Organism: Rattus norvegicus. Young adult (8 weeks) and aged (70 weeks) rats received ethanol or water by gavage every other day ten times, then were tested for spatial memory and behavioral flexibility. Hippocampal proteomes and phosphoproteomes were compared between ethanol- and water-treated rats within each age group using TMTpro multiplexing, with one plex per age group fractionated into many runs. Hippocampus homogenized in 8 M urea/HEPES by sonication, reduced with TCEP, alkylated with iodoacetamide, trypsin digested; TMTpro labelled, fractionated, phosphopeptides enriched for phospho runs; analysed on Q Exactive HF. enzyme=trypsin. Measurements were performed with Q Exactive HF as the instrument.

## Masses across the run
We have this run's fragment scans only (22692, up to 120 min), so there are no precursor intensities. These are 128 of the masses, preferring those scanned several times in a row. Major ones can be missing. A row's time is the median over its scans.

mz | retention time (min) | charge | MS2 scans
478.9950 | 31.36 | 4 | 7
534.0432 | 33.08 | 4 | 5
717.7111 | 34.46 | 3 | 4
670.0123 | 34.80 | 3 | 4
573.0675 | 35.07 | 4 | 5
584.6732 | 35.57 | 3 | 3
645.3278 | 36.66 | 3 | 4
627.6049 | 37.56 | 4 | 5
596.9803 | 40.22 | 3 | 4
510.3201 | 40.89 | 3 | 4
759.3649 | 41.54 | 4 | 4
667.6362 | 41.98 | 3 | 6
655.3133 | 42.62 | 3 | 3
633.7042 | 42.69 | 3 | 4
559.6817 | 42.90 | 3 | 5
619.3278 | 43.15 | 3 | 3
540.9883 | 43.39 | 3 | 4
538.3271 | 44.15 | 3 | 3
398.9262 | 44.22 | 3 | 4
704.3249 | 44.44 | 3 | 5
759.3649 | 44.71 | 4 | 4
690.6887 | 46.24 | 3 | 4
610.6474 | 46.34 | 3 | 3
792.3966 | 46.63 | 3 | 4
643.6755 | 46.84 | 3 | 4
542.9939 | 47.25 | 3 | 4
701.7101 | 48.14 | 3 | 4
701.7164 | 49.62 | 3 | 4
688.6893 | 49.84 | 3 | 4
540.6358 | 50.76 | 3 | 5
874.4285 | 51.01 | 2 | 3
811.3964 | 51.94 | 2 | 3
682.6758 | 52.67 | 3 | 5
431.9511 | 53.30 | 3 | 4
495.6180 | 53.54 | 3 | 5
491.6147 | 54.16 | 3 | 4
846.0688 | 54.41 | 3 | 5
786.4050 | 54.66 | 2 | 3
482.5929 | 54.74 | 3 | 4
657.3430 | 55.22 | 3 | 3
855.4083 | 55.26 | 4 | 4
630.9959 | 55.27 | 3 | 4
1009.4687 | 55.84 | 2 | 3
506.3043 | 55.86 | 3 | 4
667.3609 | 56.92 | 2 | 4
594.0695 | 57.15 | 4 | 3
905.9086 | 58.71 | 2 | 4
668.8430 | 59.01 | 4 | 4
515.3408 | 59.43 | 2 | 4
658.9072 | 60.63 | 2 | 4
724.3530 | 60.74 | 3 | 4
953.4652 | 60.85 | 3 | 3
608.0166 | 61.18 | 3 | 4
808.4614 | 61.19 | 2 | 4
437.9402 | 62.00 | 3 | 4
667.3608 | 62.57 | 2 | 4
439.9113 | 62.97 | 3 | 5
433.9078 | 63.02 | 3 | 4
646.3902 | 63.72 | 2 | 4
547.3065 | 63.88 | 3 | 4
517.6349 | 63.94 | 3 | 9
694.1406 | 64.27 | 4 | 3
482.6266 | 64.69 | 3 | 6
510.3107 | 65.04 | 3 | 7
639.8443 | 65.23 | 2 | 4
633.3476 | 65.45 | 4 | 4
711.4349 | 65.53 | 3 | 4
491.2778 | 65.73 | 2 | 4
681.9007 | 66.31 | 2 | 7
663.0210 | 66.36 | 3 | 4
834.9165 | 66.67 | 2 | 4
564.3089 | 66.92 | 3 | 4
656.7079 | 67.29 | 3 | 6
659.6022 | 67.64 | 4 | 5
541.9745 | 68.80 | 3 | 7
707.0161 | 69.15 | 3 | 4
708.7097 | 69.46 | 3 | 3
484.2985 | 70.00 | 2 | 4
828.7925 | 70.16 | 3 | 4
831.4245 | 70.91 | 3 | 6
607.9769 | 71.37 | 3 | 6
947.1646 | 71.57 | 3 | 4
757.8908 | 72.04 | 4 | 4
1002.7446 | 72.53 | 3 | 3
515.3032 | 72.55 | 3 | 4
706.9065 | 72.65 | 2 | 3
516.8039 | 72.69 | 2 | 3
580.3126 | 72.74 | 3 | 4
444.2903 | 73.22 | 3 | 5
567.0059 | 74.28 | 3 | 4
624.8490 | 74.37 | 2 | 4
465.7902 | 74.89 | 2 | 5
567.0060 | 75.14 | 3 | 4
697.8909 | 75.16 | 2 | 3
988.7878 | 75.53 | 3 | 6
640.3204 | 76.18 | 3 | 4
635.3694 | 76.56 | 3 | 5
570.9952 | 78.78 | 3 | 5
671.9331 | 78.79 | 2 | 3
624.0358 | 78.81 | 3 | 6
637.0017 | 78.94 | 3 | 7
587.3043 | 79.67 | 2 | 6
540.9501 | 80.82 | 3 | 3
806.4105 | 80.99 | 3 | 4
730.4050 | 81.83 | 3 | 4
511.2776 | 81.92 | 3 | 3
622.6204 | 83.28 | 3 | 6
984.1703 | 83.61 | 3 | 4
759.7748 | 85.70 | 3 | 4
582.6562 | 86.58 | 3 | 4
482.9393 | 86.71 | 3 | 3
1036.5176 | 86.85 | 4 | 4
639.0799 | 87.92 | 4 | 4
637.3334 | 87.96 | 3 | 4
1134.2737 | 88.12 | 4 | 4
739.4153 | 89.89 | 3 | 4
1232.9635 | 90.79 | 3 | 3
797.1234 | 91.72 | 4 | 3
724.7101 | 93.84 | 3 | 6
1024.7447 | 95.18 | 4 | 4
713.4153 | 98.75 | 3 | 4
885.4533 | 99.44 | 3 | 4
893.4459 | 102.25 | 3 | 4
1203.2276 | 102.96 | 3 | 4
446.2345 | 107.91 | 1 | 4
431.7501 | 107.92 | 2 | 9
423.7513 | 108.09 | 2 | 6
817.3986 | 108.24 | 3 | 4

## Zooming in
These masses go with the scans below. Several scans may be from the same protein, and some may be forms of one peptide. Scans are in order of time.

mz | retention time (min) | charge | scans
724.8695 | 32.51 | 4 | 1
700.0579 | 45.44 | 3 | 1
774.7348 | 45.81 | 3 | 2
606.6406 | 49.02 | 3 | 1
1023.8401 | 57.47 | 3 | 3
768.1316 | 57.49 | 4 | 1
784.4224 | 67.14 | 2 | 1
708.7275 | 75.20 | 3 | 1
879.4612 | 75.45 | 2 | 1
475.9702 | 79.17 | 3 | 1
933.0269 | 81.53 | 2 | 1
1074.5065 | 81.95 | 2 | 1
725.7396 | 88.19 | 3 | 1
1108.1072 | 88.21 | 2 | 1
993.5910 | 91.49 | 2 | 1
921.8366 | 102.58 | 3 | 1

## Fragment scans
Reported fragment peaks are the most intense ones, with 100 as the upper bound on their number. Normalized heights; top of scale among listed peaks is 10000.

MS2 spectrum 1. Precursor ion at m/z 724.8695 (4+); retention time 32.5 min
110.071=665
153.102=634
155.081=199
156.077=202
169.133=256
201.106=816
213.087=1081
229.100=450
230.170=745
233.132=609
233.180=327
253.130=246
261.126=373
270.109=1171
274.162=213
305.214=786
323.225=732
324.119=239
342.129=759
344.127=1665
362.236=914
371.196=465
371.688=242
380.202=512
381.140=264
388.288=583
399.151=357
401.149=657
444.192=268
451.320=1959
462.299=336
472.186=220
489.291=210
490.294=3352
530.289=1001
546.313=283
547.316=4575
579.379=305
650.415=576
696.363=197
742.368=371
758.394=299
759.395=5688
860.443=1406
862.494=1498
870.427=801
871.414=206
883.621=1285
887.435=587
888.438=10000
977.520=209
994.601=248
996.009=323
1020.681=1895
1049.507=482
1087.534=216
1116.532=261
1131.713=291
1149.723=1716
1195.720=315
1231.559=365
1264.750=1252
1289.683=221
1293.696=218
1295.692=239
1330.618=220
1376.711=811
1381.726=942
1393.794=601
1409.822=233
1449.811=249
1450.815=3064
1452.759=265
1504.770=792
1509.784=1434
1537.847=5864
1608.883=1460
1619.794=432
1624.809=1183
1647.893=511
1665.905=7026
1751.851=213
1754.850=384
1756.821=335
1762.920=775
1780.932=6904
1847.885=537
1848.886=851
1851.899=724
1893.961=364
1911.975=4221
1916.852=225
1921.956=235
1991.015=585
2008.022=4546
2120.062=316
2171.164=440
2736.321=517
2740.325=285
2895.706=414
Ion assignments:
* 451.32 = y1
* 883.62 = y2
* 1020.68 = y3
* 1149.72 = y4
* 1264.75 = y5
* 1393.79 = y6
* 1450.82 = y7
* 1537.85 = y8
* 1608.88 = y9
* 1665.91 = y10
* 1780.93 = y11
* 1911.98 = y12
* 362.24 = b1
* 490.29 = b2
* 547.32 = b3
* 759.40 = b5
* 888.44 = b6
* 1116.53 = b8
* 1231.56 = b9
* 1131.71 = y4-H2O
* 1647.89 = y10-H2O
* 1762.92 = y11-H2O
* 1893.96 = y12-H2O
* 1991.02 = y13-H2O
* 996.01 = y13-H2O^2
* 2120.06 = y14-H2O
* 530.29 = b3-NH3
* 742.37 = b5-NH3
* 870.43 = b6-H2O
* 871.41 = b6-NH3
* 462.30 = a2
* 860.44 = a6
* 155.08 = GP internal
* 201.11 = PM-CO internal
* 213.09 = PD internal
* 229.10 = PM internal
* 270.11 = GPD internal
* 324.12 = PDE-H2O internal
* 342.13 = PDE internal
* 344.13 = PMD internal
* 399.15 = GPDE internal
* 401.15 = PMDG internal
* 472.19 = PMDGA internal
* 110.07 = imm(H)
* 305.21 = intact tag
Best match: [TMTpro]-GQGPDEPMDGASGEN[Deamidated]EHK[TMTpro]K[TMTpro] 0.99

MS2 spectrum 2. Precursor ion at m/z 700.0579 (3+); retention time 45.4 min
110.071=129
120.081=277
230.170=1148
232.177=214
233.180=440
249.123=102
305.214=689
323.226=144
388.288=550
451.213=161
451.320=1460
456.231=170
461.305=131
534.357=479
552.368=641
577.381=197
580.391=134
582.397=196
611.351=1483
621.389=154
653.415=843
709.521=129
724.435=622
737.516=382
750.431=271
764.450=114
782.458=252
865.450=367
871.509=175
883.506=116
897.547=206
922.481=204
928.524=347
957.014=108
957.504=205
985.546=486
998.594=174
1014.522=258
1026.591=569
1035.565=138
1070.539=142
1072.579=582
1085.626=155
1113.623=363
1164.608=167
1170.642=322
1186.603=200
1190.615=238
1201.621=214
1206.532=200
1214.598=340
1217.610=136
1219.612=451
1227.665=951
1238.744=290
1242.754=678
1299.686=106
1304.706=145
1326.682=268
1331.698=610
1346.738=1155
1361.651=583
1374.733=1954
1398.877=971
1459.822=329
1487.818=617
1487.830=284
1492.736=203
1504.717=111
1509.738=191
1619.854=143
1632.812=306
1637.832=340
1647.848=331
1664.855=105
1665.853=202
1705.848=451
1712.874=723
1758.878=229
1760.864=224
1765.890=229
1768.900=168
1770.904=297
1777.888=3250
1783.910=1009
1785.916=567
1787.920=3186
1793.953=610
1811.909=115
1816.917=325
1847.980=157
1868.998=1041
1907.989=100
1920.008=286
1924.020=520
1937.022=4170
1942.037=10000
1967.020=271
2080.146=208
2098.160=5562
Ion assignments:
* 451.32 = y1
* 611.35 = y2
* 724.44 = y3
* 871.51 = y4
* 928.52 = y5
* 985.55 = y6
* 1072.58 = y7
* 1201.62 = y8
* 1361.65 = y9
* 737.52 = b1
* 897.55 = b2
* 1026.59 = b3
* 1113.62 = b4
* 1170.64 = b5
* 1227.67 = b6
* 1374.73 = b7
* 1487.82 = b8
* 1647.85 = b9
* 709.52 = a1
* 998.59 = a3
* 1085.63 = a4
* 1346.74 = a7
* 1459.82 = a8
* 1619.85 = a9
* 2098.16 = parent
* 120.08 = imm(F)
* 305.21 = intact tag
Best match: [TMTpro]-K[TMTpro]C[Carbamidomethyl]ESGGFIC[Carbamidomethyl]K[TMTpro] 0.99

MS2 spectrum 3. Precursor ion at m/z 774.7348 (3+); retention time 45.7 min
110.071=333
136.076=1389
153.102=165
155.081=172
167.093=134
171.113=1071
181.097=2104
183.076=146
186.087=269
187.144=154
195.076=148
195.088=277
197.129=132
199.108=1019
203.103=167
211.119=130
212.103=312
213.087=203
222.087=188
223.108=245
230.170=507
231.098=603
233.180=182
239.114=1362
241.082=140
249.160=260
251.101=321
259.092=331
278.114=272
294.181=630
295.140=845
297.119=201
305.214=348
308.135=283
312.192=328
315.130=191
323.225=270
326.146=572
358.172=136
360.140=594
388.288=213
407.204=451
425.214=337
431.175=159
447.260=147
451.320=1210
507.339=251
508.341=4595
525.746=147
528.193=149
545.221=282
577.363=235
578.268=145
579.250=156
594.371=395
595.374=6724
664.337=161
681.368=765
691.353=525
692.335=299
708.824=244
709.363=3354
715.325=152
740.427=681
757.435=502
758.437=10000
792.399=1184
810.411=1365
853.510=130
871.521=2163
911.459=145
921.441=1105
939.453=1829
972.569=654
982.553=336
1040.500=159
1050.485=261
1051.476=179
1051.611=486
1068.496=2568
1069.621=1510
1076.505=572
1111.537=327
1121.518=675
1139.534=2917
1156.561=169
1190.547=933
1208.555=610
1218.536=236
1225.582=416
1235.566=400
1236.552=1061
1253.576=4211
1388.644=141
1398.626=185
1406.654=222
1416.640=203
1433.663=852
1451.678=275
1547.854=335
Ion assignments:
* 451.32 = y1
* 508.34 = y2
* 595.37 = y3
* 758.44 = y4
* 871.52 = y5
* 972.57 = y6
* 1069.62 = y7
* 239.11 = b2
* 326.15 = b3
* 425.21 = b4
* 709.36 = b7
* 810.41 = b8
* 939.45 = b9
* 1068.50 = b10
* 1139.53 = b11
* 1253.58 = b12
* 1451.68 = b14
* 577.36 = y3-H2O
* 740.43 = y4-H2O
* 853.51 = y5-H2O
* 1051.61 = y7-H2O
* 308.14 = b3-H2O
* 407.20 = b4-H2O
* 578.27 = b6-H2O
* 579.25 = b6-NH3
* 691.35 = b7-H2O
* 692.34 = b7-NH3
* 792.40 = b8-H2O
* 921.44 = b9-H2O
* 1050.49 = b10-H2O
* 1051.48 = b10-NH3
* 525.75 = b10-H2O^2
* 1121.52 = b11-H2O
* 1235.57 = b12-H2O
* 1236.55 = b12-NH3
* 1433.66 = b14-H2O
* 211.12 = a2
* 681.37 = a7
* 911.46 = a9
* 1040.50 = a10
* 1111.54 = a11
* 1225.58 = a12
* 171.11 = GI internal
* 181.10 = PT-H2O internal
* 186.09 = AN internal
* 199.11 = PT internal
* 203.10 = TE-CO internal
* 212.10 = NP internal
* 213.09 = TE-H2O internal
* 223.11 = YS-CO internal
* 231.10 = TE internal
* 241.08 = EE-H2O internal
* 251.10 = YS internal
* 259.09 = EE internal
* 294.18 = PTI-H2O internal
* 297.12 = EAN-H2O internal
* 312.19 = PTI internal
* 315.13 = EAN internal
* 358.17 = SVNG internal
* 360.14 = TEE internal
* 431.18 = TEEA internal
* 110.07 = imm(H)
* 136.08 = imm(Y)
* 305.21 = intact tag
Best match: THSVNGITEEANPTIYSGK[TMTpro] 0.99

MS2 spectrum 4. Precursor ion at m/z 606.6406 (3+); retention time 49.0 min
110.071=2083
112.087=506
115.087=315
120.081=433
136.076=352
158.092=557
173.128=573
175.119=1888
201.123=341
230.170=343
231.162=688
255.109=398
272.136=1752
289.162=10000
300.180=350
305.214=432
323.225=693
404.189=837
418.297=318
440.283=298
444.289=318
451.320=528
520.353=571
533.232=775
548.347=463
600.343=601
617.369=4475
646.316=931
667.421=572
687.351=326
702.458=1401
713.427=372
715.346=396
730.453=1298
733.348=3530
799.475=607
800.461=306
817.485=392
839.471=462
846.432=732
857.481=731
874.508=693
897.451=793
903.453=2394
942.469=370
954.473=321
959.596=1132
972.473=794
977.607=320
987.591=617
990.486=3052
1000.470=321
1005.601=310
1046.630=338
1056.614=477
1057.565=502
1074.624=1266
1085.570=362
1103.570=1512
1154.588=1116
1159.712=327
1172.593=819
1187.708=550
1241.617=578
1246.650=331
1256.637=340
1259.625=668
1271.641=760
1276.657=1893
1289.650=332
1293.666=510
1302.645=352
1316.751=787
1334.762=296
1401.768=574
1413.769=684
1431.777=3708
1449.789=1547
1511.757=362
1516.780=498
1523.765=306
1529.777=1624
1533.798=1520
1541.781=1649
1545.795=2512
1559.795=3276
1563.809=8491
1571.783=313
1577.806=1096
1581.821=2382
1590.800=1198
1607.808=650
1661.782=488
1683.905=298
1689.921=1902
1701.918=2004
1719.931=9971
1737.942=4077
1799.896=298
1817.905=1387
Ion assignments:
* 175.12 = y1
* 289.16 = y2
* 404.19 = y3
* 533.23 = y4
* 646.32 = y5
* 733.35 = y6
* 846.43 = y7
* 903.45 = y8
* 990.49 = y9
* 1103.57 = y10
* 231.16 = b1^2
* 548.35 = b2
* 715.35 = b3
* 1085.57 = b7
* 1172.59 = b8
* 158.09 = y1-NH3
* 272.14 = y2-NH3
* 1259.63 = y12-H3PO4
* 617.37 = b3-H3PO4
* 730.45 = b4-H3PO4
* 817.49 = b5-H3PO4
* 897.45 = b5-H2O
* 874.51 = b6-H3PO4
* 954.47 = b6-H2O
* 987.59 = b7-H3PO4
* 1074.62 = b8-H3PO4
* 1154.59 = b8-H2O
* 1187.71 = b9-H3PO4
* 1316.75 = b10-H3PO4
* 1431.78 = b11-H3PO4
* 520.35 = a2
* 687.35 = a3
* 1817.91 = parent
* 173.13 = IS-CO internal
* 201.12 = IS internal
* 112.09 = imm(R-NH3)
* 305.21 = intact tag
Best match: [TMTpro]-RSS[Phospho]ISGISLEDNR 0.98

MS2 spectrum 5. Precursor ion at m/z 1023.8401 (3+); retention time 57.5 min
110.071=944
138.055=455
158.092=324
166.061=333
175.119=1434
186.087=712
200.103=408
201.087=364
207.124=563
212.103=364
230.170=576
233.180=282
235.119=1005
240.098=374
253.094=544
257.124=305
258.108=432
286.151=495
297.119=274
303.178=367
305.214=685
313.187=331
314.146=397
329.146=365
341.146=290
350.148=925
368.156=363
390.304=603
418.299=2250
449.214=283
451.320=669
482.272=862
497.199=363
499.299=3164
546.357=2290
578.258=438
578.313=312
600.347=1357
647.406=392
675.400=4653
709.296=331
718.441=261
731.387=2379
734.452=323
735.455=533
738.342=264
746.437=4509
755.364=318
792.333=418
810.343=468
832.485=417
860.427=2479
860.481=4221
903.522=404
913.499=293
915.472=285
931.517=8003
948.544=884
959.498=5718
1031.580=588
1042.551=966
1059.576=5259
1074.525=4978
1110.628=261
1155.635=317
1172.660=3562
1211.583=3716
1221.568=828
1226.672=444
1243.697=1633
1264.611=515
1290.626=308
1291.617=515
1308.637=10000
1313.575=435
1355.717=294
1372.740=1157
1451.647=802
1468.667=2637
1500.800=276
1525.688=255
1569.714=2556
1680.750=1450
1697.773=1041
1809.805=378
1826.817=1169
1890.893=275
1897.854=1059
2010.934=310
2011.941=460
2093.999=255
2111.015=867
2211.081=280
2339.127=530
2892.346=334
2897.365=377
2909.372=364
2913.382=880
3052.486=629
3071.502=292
Ion assignments:
* 175.12 = y1
* 303.18 = y2
* 499.30 = y4
* 600.35 = y5
* 731.39 = y6
* 860.43 = y7
* 959.50 = y8
* 1074.53 = y9
* 1211.58 = y10
* 1308.64 = y11
* 1468.67 = y12
* 1569.71 = y13
* 1697.77 = y14
* 1826.82 = y15
* 1897.85 = y16
* 2010.93 = y17
* 418.30 = b1
* 546.36 = b2
* 675.40 = b3
* 746.44 = b4
* 860.48 = b5
* 931.52 = b6
* 1059.58 = b7
* 1172.66 = b8
* 1243.70 = b9
* 1372.74 = b10
* 1500.80 = b11
* 2111.02 = b16
* 2339.13 = b18
* 158.09 = y1-NH3
* 286.15 = y2-NH3
* 482.27 = y4-NH3
* 1290.63 = y11-H2O
* 1291.62 = y11-NH3
* 1451.65 = y12-NH3
* 1680.75 = y14-NH3
* 1809.81 = y15-NH3
* 913.50 = b6-H2O
* 1042.55 = b7-NH3
* 1155.64 = b8-NH3
* 1226.67 = b9-NH3
* 1355.72 = b10-NH3
* 2094.00 = b16-NH3
* 390.30 = a1
* 647.41 = a3
* 718.44 = a4
* 832.49 = a5
* 903.52 = a6
* 1031.58 = a7
* 186.09 = AN internal
* 200.10 = AQ internal
* 201.09 = EA internal
* 207.12 = PH-CO internal
* 235.12 = PH internal
* 240.10 = QE-H2O internal
* 253.09 = HD internal
* 257.12 = ANA internal
* 258.11 = QE internal
* 313.19 = AQL internal
* 314.15 = NAQ internal
* 329.15 = QEA internal
* 350.15 = PHD internal
* 449.21 = PHDV internal
* 578.26 = PHDVE internal
* 709.30 = PHDVEM internal
* 110.07 = imm(H)
* 305.21 = intact tag
* 2011.94 = y17+i
Best match: [TMTpro]-LQEANAQLAEQTC[Carbamidomethyl]PHDVEMTPVQR 0.99

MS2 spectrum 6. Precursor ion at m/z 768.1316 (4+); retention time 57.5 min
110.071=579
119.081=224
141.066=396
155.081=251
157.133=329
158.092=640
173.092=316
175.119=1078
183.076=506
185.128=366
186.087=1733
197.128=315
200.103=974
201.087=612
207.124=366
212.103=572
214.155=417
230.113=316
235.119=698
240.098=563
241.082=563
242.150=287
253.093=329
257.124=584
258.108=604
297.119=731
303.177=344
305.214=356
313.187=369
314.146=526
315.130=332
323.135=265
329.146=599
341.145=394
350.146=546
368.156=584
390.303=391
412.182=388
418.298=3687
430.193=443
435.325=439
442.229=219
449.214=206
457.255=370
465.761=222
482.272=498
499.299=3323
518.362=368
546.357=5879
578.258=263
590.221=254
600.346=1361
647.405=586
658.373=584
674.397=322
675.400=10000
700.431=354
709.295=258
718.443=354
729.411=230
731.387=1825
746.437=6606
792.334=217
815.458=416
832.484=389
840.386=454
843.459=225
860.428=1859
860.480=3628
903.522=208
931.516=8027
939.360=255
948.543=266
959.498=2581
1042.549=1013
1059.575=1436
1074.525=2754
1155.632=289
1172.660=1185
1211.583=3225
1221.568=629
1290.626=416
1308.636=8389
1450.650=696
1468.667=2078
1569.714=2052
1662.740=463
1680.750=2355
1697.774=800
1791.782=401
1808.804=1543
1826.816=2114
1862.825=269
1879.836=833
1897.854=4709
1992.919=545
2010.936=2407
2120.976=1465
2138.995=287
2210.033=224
Same neutral mass as scan 5, in a different charge state and at about the same time. Shared peaks include that scan's y10, y11, y12, y13, y14, y15, y16 and y17.
Ion assignments:
* 175.12 = y1
* 303.18 = y2
* 499.30 = y4
* 600.35 = y5
* 731.39 = y6
* 860.43 = y7
* 959.50 = y8
* 1074.53 = y9
* 1211.58 = y10
* 1308.64 = y11
* 1468.67 = y12
* 1569.71 = y13
* 1697.77 = y14
* 1826.82 = y15
* 1897.85 = y16
* 2010.94 = y17
* 2139.00 = y18
* 2210.03 = y19
* 418.30 = b1
* 546.36 = b2
* 675.40 = b3
* 746.44 = b4
* 860.48 = b5
* 931.52 = b6
* 1059.58 = b7
* 1172.66 = b8
* 158.09 = y1-NH3
* 482.27 = y4-NH3
* 1290.63 = y11-H2O
* 1450.65 = y12-H2O
* 1680.75 = y14-NH3
* 840.39 = y14-H2O^2
* 1808.80 = y15-H2O
* 1879.84 = y16-H2O
* 1992.92 = y17-H2O
* 2120.98 = y18-H2O
* 658.37 = b3-NH3
* 729.41 = b4-NH3
* 843.46 = b5-NH3
* 1042.55 = b7-NH3
* 1155.63 = b8-NH3
* 390.30 = a1
* 518.36 = a2
* 647.41 = a3
* 718.44 = a4
* 832.48 = a5
* 903.52 = a6
* 157.13 = LA-CO internal
* 173.09 = EA-CO internal
* 183.08 = EA-H2O internal
* 185.13 = LA internal
* 186.09 = AN internal
* 197.13 = PV internal
* 200.10 = AQ internal
* 201.09 = EA internal
* 207.12 = PH-CO internal
* 212.10 = QT-H2O internal
* 214.16 = QL-CO internal
* 230.11 = QT internal
* 235.12 = PH internal
* 240.10 = QE-H2O internal
* 242.15 = QL internal
* 253.09 = HD internal
* 257.12 = ANA internal
* 258.11 = QE internal
* 297.12 = EAN-H2O internal
* 313.19 = AQL internal
* 314.15 = NAQ internal
* 315.13 = EAN internal
* 329.15 = QEA internal
* 350.15 = PHD internal
* 430.19 = AEQT internal
* 442.23 = QLAE internal
* 449.21 = PHDV internal
* 578.26 = PHDVE internal
* 709.30 = PHDVEM internal
* 110.07 = imm(H)
* 305.21 = intact tag
Best match: [TMTpro]-LQEANAQLAEQTC[Carbamidomethyl]PHDVEMTPVQR 0.99

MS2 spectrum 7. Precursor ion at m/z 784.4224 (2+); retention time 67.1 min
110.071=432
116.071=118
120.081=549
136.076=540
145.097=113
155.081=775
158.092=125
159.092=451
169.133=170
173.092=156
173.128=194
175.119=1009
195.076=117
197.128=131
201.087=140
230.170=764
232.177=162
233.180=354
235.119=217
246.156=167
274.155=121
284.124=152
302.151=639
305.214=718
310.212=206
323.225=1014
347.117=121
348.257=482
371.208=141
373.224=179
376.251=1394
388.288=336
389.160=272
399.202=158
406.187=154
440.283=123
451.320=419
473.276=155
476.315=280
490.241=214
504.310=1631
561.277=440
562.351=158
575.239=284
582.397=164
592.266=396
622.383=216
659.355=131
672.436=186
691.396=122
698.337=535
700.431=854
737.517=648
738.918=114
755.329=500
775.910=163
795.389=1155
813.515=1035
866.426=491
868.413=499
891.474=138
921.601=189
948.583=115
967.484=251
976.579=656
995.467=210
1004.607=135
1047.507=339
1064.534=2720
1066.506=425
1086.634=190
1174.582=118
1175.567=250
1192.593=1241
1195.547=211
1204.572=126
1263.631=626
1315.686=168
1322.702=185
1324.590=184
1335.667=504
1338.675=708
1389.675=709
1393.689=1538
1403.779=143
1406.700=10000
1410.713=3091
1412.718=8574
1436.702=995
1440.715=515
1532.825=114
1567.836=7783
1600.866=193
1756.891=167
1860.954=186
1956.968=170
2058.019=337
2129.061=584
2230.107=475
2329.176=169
Ion assignments:
* 175.12 = y1
* 246.16 = y2
* 406.19 = y3
* 592.27 = y4
* 755.33 = y5
* 868.41 = y6
* 967.48 = y7
* 1064.53 = y8
* 1192.59 = y9
* 376.25 = b1
* 504.31 = b2
* 700.43 = b4
* 813.52 = b5
* 976.58 = b6
* 158.09 = y1-NH3
* 389.16 = y3-NH3
* 575.24 = y4-NH3
* 1047.51 = y8-NH3
* 1175.57 = y9-NH3
* 348.26 = a1
* 476.32 = a2
* 672.44 = a4
* 948.58 = a6
* 775.91 = parent-NH3^2
* 1567.84 = parent
* 310.21 = PVL internal
* 473.28 = PVLY internal
* 659.36 = PVLYW internal
* 136.08 = imm(Y)
* 159.09 = imm(W)
* 305.21 = intact tag
Best match: [TMTpro]-AQPVLYWC[Carbamidomethyl]AR 0.99

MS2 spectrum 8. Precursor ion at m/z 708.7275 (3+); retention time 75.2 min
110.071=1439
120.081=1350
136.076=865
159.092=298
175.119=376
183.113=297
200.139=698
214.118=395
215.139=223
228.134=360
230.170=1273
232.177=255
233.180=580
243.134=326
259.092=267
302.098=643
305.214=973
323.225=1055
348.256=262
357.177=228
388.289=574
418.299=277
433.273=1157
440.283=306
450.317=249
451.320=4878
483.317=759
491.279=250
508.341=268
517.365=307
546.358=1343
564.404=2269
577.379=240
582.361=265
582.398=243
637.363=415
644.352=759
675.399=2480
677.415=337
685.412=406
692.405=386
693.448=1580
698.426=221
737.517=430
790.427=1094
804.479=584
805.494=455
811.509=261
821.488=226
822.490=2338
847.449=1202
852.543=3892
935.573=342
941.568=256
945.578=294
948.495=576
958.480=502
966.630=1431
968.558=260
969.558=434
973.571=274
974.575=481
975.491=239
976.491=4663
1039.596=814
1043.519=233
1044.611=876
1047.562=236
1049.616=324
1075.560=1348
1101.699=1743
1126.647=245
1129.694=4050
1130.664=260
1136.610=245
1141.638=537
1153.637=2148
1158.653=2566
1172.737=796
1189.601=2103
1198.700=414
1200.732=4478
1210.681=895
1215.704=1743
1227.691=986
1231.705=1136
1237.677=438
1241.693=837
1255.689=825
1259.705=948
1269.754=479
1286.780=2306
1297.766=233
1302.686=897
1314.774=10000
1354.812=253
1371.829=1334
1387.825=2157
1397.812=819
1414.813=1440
Ion assignments:
* 451.32 = y1
* 564.40 = y2
* 693.45 = y3
* 822.49 = y4
* 935.57 = y5
* 1049.62 = y6
* 433.27 = b1
* 546.36 = b2
* 675.40 = b3
* 790.43 = b4
* 847.45 = b5
* 976.49 = b6
* 1075.56 = b7
* 1189.60 = b8
* 1302.69 = b9
* 804.48 = y4-H2O
* 1130.66 = y7-H2O
* 958.48 = b6-H2O
* 948.50 = a6
* 1047.56 = a7
* 302.10 = EN[Deamidated]G internal
* 357.18 = NIE internal
* 305.21 = intact tag
Best match: [TMTpro]-QLEN[Deamidated]GEVNIEELK[TMTpro] 0.99

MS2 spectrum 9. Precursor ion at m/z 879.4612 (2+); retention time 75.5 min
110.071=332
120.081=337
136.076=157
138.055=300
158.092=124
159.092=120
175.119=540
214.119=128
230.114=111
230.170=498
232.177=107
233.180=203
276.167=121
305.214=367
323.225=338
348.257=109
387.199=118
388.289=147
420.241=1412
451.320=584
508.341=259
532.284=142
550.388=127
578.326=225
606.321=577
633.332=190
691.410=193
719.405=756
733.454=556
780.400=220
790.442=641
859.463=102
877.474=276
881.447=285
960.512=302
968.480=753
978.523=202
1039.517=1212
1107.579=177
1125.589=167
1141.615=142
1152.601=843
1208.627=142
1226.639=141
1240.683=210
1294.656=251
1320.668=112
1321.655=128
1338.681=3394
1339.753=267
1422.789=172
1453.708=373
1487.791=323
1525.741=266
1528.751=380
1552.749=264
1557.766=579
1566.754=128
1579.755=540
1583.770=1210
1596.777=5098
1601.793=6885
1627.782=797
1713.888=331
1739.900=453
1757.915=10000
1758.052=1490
Ion assignments:
* 175.12 = y1
* 276.17 = y2
* 532.28 = y4
* 633.33 = y5
* 780.40 = y6
* 881.45 = y7
* 968.48 = y8
* 1039.52 = y9
* 1152.60 = y10
* 1338.68 = y11
* 420.24 = b1
* 606.32 = b2
* 719.41 = b3
* 790.44 = b4
* 877.47 = b5
* 978.52 = b6
* 1125.59 = b7
* 1226.64 = b8
* 158.09 = y1-NH3
* 387.20 = y3-NH3
* 1320.67 = y11-H2O
* 1321.66 = y11-NH3
* 859.46 = b5-H2O
* 960.51 = b6-H2O
* 1107.58 = b7-H2O
* 1208.63 = b8-H2O
* 578.33 = a2
* 691.41 = a3
* 1757.92 = parent
* 120.08 = imm(F)
* 159.09 = imm(W)
* 305.21 = intact tag
Best match: [TMTpro]-DWLASTFTQQTR 0.99

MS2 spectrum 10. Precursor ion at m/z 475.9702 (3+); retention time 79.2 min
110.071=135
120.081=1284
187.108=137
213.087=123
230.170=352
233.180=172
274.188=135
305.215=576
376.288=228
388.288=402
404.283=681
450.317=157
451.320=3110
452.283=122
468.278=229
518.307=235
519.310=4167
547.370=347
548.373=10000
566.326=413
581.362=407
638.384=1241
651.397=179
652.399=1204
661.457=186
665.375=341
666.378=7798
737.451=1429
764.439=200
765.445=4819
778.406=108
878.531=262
Ion assignments:
* 451.32 = y1
* 548.37 = y2
* 661.46 = y3
* 404.28 = b1
* 519.31 = b2
* 666.38 = b3
* 765.45 = b4
* 878.53 = b5
* 376.29 = a1
* 638.38 = a3
* 737.45 = a4
* 120.08 = imm(F)
* 305.22 = intact tag
Best match: [TMTpro]-VDFVIPK[TMTpro] 0.99

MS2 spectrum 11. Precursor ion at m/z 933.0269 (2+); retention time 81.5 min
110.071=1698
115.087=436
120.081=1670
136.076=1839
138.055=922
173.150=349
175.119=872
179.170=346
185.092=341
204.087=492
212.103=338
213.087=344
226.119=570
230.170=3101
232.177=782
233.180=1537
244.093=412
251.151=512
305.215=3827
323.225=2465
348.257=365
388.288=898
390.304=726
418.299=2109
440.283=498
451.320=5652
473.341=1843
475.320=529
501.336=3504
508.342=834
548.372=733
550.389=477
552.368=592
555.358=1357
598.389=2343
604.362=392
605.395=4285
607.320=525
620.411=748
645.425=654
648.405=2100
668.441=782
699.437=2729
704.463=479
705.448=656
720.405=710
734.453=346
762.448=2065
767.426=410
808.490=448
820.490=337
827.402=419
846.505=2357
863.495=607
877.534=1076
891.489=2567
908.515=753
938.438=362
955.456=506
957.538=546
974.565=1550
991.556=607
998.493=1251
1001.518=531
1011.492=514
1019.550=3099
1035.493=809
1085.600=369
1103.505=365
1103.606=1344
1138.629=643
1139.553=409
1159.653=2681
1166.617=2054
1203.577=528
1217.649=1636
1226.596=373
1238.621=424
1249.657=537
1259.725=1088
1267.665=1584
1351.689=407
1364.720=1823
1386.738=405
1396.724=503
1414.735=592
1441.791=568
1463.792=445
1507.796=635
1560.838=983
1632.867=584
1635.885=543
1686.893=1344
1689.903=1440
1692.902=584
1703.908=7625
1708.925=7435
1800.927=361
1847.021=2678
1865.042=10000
Ion assignments:
* 451.32 = y1
* 598.39 = y2
* 699.44 = y3
* 846.51 = y4
* 974.57 = y5
* 1103.61 = y6
* 1217.65 = y7
* 1364.72 = y8
* 1463.79 = y9
* 501.34 = b2
* 648.41 = b3
* 762.45 = b4
* 891.49 = b5
* 1019.55 = b6
* 1166.62 = b7
* 1267.67 = b8
* 1414.74 = b9
* 957.54 = y5-NH3
* 1085.60 = y6-H2O
* 1249.66 = b8-H2O
* 1396.72 = b9-H2O
* 473.34 = a2
* 620.41 = a3
* 734.45 = a4
* 863.50 = a5
* 991.56 = a6
* 1138.63 = a7
* 1386.74 = a9
* 1865.04 = parent
* 120.08 = imm(F)
* 305.22 = intact tag
Best match: [TMTpro]-PVFNEQFTFK[TMTpro] 0.99

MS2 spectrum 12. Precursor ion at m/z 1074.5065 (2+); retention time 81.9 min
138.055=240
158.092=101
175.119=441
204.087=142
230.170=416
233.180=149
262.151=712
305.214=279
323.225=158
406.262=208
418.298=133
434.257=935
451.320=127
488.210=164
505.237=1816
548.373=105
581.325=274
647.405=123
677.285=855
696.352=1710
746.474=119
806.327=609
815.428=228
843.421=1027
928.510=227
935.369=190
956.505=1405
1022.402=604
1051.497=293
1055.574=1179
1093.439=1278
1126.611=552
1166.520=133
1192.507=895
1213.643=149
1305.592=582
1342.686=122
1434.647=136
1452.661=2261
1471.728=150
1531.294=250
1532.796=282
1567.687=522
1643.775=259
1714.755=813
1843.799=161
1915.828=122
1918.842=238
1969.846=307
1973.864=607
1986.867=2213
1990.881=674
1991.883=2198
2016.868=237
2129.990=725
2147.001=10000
Ion assignments:
* 175.12 = y1
* 262.15 = y2
* 505.24 = y4
* 677.29 = y6
* 806.33 = y7
* 935.37 = y8
* 1022.40 = y9
* 1093.44 = y10
* 1192.51 = y11
* 1305.59 = y12
* 1452.66 = y13
* 1567.69 = y14
* 1714.76 = y15
* 434.26 = b1
* 581.33 = b2
* 696.35 = b3
* 843.42 = b4
* 956.51 = b5
* 1055.57 = b6
* 1126.61 = b7
* 1213.64 = b8
* 1342.69 = b9
* 1471.73 = b10
* 1643.78 = b12
* 158.09 = y1-NH3
* 488.21 = y4-NH3
* 1434.65 = y13-H2O
* 406.26 = a1
* 815.43 = a4
* 928.51 = a5
* 305.21 = intact tag
Best match: [TMTpro]-EFDFLVASEEGDNESR 0.99

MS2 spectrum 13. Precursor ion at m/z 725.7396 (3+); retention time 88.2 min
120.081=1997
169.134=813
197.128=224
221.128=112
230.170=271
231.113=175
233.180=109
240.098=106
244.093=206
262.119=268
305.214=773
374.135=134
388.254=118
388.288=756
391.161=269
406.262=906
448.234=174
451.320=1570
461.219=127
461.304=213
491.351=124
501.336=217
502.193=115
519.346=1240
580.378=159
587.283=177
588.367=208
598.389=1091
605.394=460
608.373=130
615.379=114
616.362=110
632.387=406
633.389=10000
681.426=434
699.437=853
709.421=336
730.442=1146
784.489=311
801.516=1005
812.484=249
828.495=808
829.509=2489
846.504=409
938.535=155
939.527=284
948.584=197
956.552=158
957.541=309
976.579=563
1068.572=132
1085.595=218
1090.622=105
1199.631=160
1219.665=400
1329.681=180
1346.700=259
Ion assignments: none
Best match: no confident match

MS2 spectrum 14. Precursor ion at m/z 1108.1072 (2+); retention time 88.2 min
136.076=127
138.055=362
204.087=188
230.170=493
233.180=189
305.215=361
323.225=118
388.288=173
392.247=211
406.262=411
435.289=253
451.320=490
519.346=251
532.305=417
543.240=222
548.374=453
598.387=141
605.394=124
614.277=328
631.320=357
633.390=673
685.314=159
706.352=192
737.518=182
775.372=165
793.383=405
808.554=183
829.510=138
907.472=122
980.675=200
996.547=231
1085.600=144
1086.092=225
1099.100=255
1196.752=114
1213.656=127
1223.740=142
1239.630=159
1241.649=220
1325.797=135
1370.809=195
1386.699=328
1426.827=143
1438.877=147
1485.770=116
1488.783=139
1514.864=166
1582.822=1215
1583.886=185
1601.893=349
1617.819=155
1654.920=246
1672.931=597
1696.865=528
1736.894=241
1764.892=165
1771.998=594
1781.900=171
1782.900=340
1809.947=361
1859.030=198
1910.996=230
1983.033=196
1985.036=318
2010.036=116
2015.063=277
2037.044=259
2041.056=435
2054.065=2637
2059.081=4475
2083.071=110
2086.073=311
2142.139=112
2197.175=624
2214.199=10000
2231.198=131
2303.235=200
Against scan 11, this peptide measures about 350.16 Da heavier. The peaks in common include scan 11's y1 and y2. Shifted by that mass: scan 11's b5 to 1241.65 (b8 here), b8 to 1617.82 (b11 here), b9 to 1764.89 (b12 here).
Ion assignments:
* 451.32 = y1
* 598.39 = y2
* 1239.63 = y7
* 1386.70 = y8
* 1485.77 = y9
* 1582.82 = y10
* 1696.87 = y11
* 1809.95 = y12
* 406.26 = b1
* 519.35 = b2
* 633.39 = b3
* 829.51 = b5
* 1241.65 = b8
* 1617.82 = b11
* 1764.89 = b12
* 605.39 = a3
* 1213.66 = a8
* 1736.89 = a12
* 1099.10 = parent-H2O^2
* 305.22 = intact tag
Best match: [TMTpro]-TLNPVFNEQFTFK[TMTpro] with a sodium ion in place of a proton (+21.982 Da); the site is not settled 0.90

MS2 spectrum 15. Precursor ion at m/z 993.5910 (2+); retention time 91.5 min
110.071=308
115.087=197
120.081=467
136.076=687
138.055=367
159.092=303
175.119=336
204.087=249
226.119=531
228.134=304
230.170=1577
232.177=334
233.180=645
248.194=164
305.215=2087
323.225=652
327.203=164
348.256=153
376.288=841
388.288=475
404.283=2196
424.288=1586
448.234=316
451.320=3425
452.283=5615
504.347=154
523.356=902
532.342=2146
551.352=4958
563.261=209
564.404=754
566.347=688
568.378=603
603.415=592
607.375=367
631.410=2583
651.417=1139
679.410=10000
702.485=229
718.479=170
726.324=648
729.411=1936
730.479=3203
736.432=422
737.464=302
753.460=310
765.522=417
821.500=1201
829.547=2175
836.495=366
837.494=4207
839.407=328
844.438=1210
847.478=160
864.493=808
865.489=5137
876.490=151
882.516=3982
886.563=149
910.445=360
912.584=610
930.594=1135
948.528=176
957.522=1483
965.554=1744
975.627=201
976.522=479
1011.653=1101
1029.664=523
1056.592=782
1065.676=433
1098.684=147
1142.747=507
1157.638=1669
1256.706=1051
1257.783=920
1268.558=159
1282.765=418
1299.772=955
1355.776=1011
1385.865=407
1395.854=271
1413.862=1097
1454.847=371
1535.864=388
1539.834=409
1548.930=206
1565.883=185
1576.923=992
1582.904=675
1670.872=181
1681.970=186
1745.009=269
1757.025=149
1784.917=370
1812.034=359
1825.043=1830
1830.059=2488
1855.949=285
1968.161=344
Ion assignments:
* 451.32 = y1
* 566.35 = y2
* 729.41 = y3
* 844.44 = y4
* 957.52 = y5
* 1056.59 = y6
* 1157.64 = y7
* 1256.71 = y8
* 1355.78 = y9
* 1454.85 = y10
* 1582.90 = y11
* 404.28 = b1
* 532.34 = b2
* 631.41 = b3
* 730.48 = b4
* 829.55 = b5
* 930.59 = b6
* 1029.66 = b7
* 1142.75 = b8
* 1257.78 = b9
* 1535.86 = b11
* 1565.88 = y11-NH3
* 912.58 = b6-H2O
* 1011.65 = b7-H2O
* 376.29 = a1
* 504.35 = a2
* 603.42 = a3
* 702.49 = a4
* 327.20 = QVV internal
* 136.08 = imm(Y)
* 305.22 = intact tag
Best match: [TMTpro]-VQVVVTVLDYDK[TMTpro] 0.99

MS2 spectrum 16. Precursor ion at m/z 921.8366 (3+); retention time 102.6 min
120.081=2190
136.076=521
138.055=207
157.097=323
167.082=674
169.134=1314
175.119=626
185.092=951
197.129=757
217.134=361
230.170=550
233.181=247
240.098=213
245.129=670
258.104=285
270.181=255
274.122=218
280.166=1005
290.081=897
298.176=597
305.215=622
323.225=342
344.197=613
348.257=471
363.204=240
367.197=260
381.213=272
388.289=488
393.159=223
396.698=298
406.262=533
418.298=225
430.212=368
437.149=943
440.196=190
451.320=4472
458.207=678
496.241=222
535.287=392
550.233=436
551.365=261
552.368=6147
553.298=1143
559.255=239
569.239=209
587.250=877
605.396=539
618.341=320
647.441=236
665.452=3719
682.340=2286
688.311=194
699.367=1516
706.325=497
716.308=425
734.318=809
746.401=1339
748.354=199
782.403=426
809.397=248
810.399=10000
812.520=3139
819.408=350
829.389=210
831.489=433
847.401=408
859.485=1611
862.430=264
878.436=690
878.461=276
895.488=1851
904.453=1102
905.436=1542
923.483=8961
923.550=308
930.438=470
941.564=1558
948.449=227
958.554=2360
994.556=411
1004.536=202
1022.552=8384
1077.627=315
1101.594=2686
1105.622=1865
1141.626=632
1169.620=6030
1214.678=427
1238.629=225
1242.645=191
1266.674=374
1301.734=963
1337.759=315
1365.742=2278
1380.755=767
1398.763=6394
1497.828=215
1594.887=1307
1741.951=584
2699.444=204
Ion assignments:
* 451.32 = y1
* 552.37 = y2
* 665.45 = y3
* 812.52 = y4
* 941.56 = y5
* 1101.59 = y6
* 1214.68 = y7
* 1398.76 = y9
* 1497.83 = y10
* 1594.89 = y11
* 1741.95 = y12
* 406.26 = b1
* 553.30 = b2
* 682.34 = b3
* 810.40 = b4
* 923.48 = b5
* 1022.55 = b6
* 1169.62 = b7
* 1266.67 = b8
* 1365.74 = b9
* 647.44 = y3-H2O
* 923.55 = y5-H2O
* 1380.76 = y9-H2O
* 535.29 = b2-H2O
* 618.34 = b3-CH4SO
* 746.40 = b4-CH4SO
* 859.49 = b5-CH4SO
* 958.55 = b6-CH4SO
* 1004.54 = b6-H2O
* 1105.62 = b7-CH4SO
* 1301.73 = b9-CH4SO
* 782.40 = a4
* 895.49 = a5
* 994.56 = a6
* 1141.63 = a7
* 157.10 = PS-CO internal
* 167.08 = PS-H2O internal
* 169.13 = PV-CO internal
* 185.09 = PS internal
* 197.13 = PV internal
* 217.13 = FP-CO internal
* 245.13 = FP internal
* 274.12 = IC[Carbamidomethyl] internal
* 280.17 = PSI-H2O internal
* 290.08 = C[Carbamidomethyl]E internal
* 298.18 = PSI internal
* 344.20 = VFP internal
* 381.21 = PVPS internal
* 437.15 = C[Carbamidomethyl]EF internal
* 458.21 = PSIC[Carbamidomethyl] internal
* 550.23 = IC[Carbamidomethyl]EF internal
* 587.25 = PSIC[Carbamidomethyl]E internal
* 734.32 = PSIC[Carbamidomethyl]EF internal
* 120.08 = imm(F)
* 305.22 = intact tag
Best match: [TMTpro]-TM[Oxidation]EQIVFPVPSIC[Carbamidomethyl]EFLTK[TMTpro] 0.99

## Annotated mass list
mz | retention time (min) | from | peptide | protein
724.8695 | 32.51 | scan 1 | [TMTpro]-GQGPDEPMDGASGEN[Deamidated]EHK[TMTpro]K[TMTpro] | Itpr1
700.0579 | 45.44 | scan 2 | [TMTpro]-K[TMTpro]C[Carbamidomethyl]ESGGFIC[Carbamidomethyl]K[TMTpro] | Itpr1
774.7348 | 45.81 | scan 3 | THSVNGITEEANPTIYSGK[TMTpro] | Csde1
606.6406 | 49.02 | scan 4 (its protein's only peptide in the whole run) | [TMTpro]-RSS[Phospho]ISGISLEDNR | Pdlim4 (rests on one peptide)
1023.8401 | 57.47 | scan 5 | [TMTpro]-LQEANAQLAEQTC[Carbamidomethyl]PHDVEMTPVQR | Llgl1
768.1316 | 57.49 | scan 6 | [TMTpro]-LQEANAQLAEQTC[Carbamidomethyl]PHDVEMTPVQR | Llgl1
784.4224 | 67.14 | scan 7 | [TMTpro]-AQPVLYWC[Carbamidomethyl]AR | Itpr1
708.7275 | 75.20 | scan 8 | [TMTpro]-QLEN[Deamidated]GEVNIEELK[TMTpro] | Pde1b
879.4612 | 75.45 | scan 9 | [TMTpro]-DWLASTFTQQTR | Pde1b
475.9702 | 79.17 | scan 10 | [TMTpro]-VDFVIPK[TMTpro] | Csde1
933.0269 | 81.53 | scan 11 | [TMTpro]-PVFNEQFTFK[TMTpro] | Syt1
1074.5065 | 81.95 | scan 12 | [TMTpro]-EFDFLVASEEGDNESR | Strn
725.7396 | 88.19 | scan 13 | not assigned | -
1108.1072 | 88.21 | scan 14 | [TMTpro]-TLNPVFNEQFTFK[TMTpro] with a sodium ion in place of a proton (+21.982 Da) (unlocalised) | Syt1
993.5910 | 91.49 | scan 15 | [TMTpro]-VQVVVTVLDYDK[TMTpro] | Syt1 (or a close relative)
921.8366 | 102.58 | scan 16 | [TMTpro]-TM[Oxidation]EQIVFPVPSIC[Carbamidomethyl]EFLTK[TMTpro] | Itpr1

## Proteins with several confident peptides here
- Scans 1, 2, 7 and 16: 4 peptides of Inositol 1,4,5-trisphosphate-gated calcium channel ITPR1 (Itpr1, P29994). These scans cover residues 1136-1154, 1646-1655, 2204-2221 and 2262-2271 of its 2750 residues.
- Scans 3 and 10: 2 peptides of Cold shock domain-containing protein E1 (Csde1, P18395). These scans cover residues 289-295 and 582-600 of its 798 residues.
- Scans 8 and 9: 2 peptides of Dual specificity calcium/calmodulin-dependent 3',5'-cyclic nucleotide phosphodiesterase 1B (Pde1b, Q01066). These scans cover residues 44-56 and 98-109 of its 535 residues.
- Scans 11, 14 and 15: 3 peptides of Synaptotagmin-1 (Syt1, P21707). These scans cover residues 201-213 and 355-366 of its 421 residues. 1 of the peptides could also come from a close relative.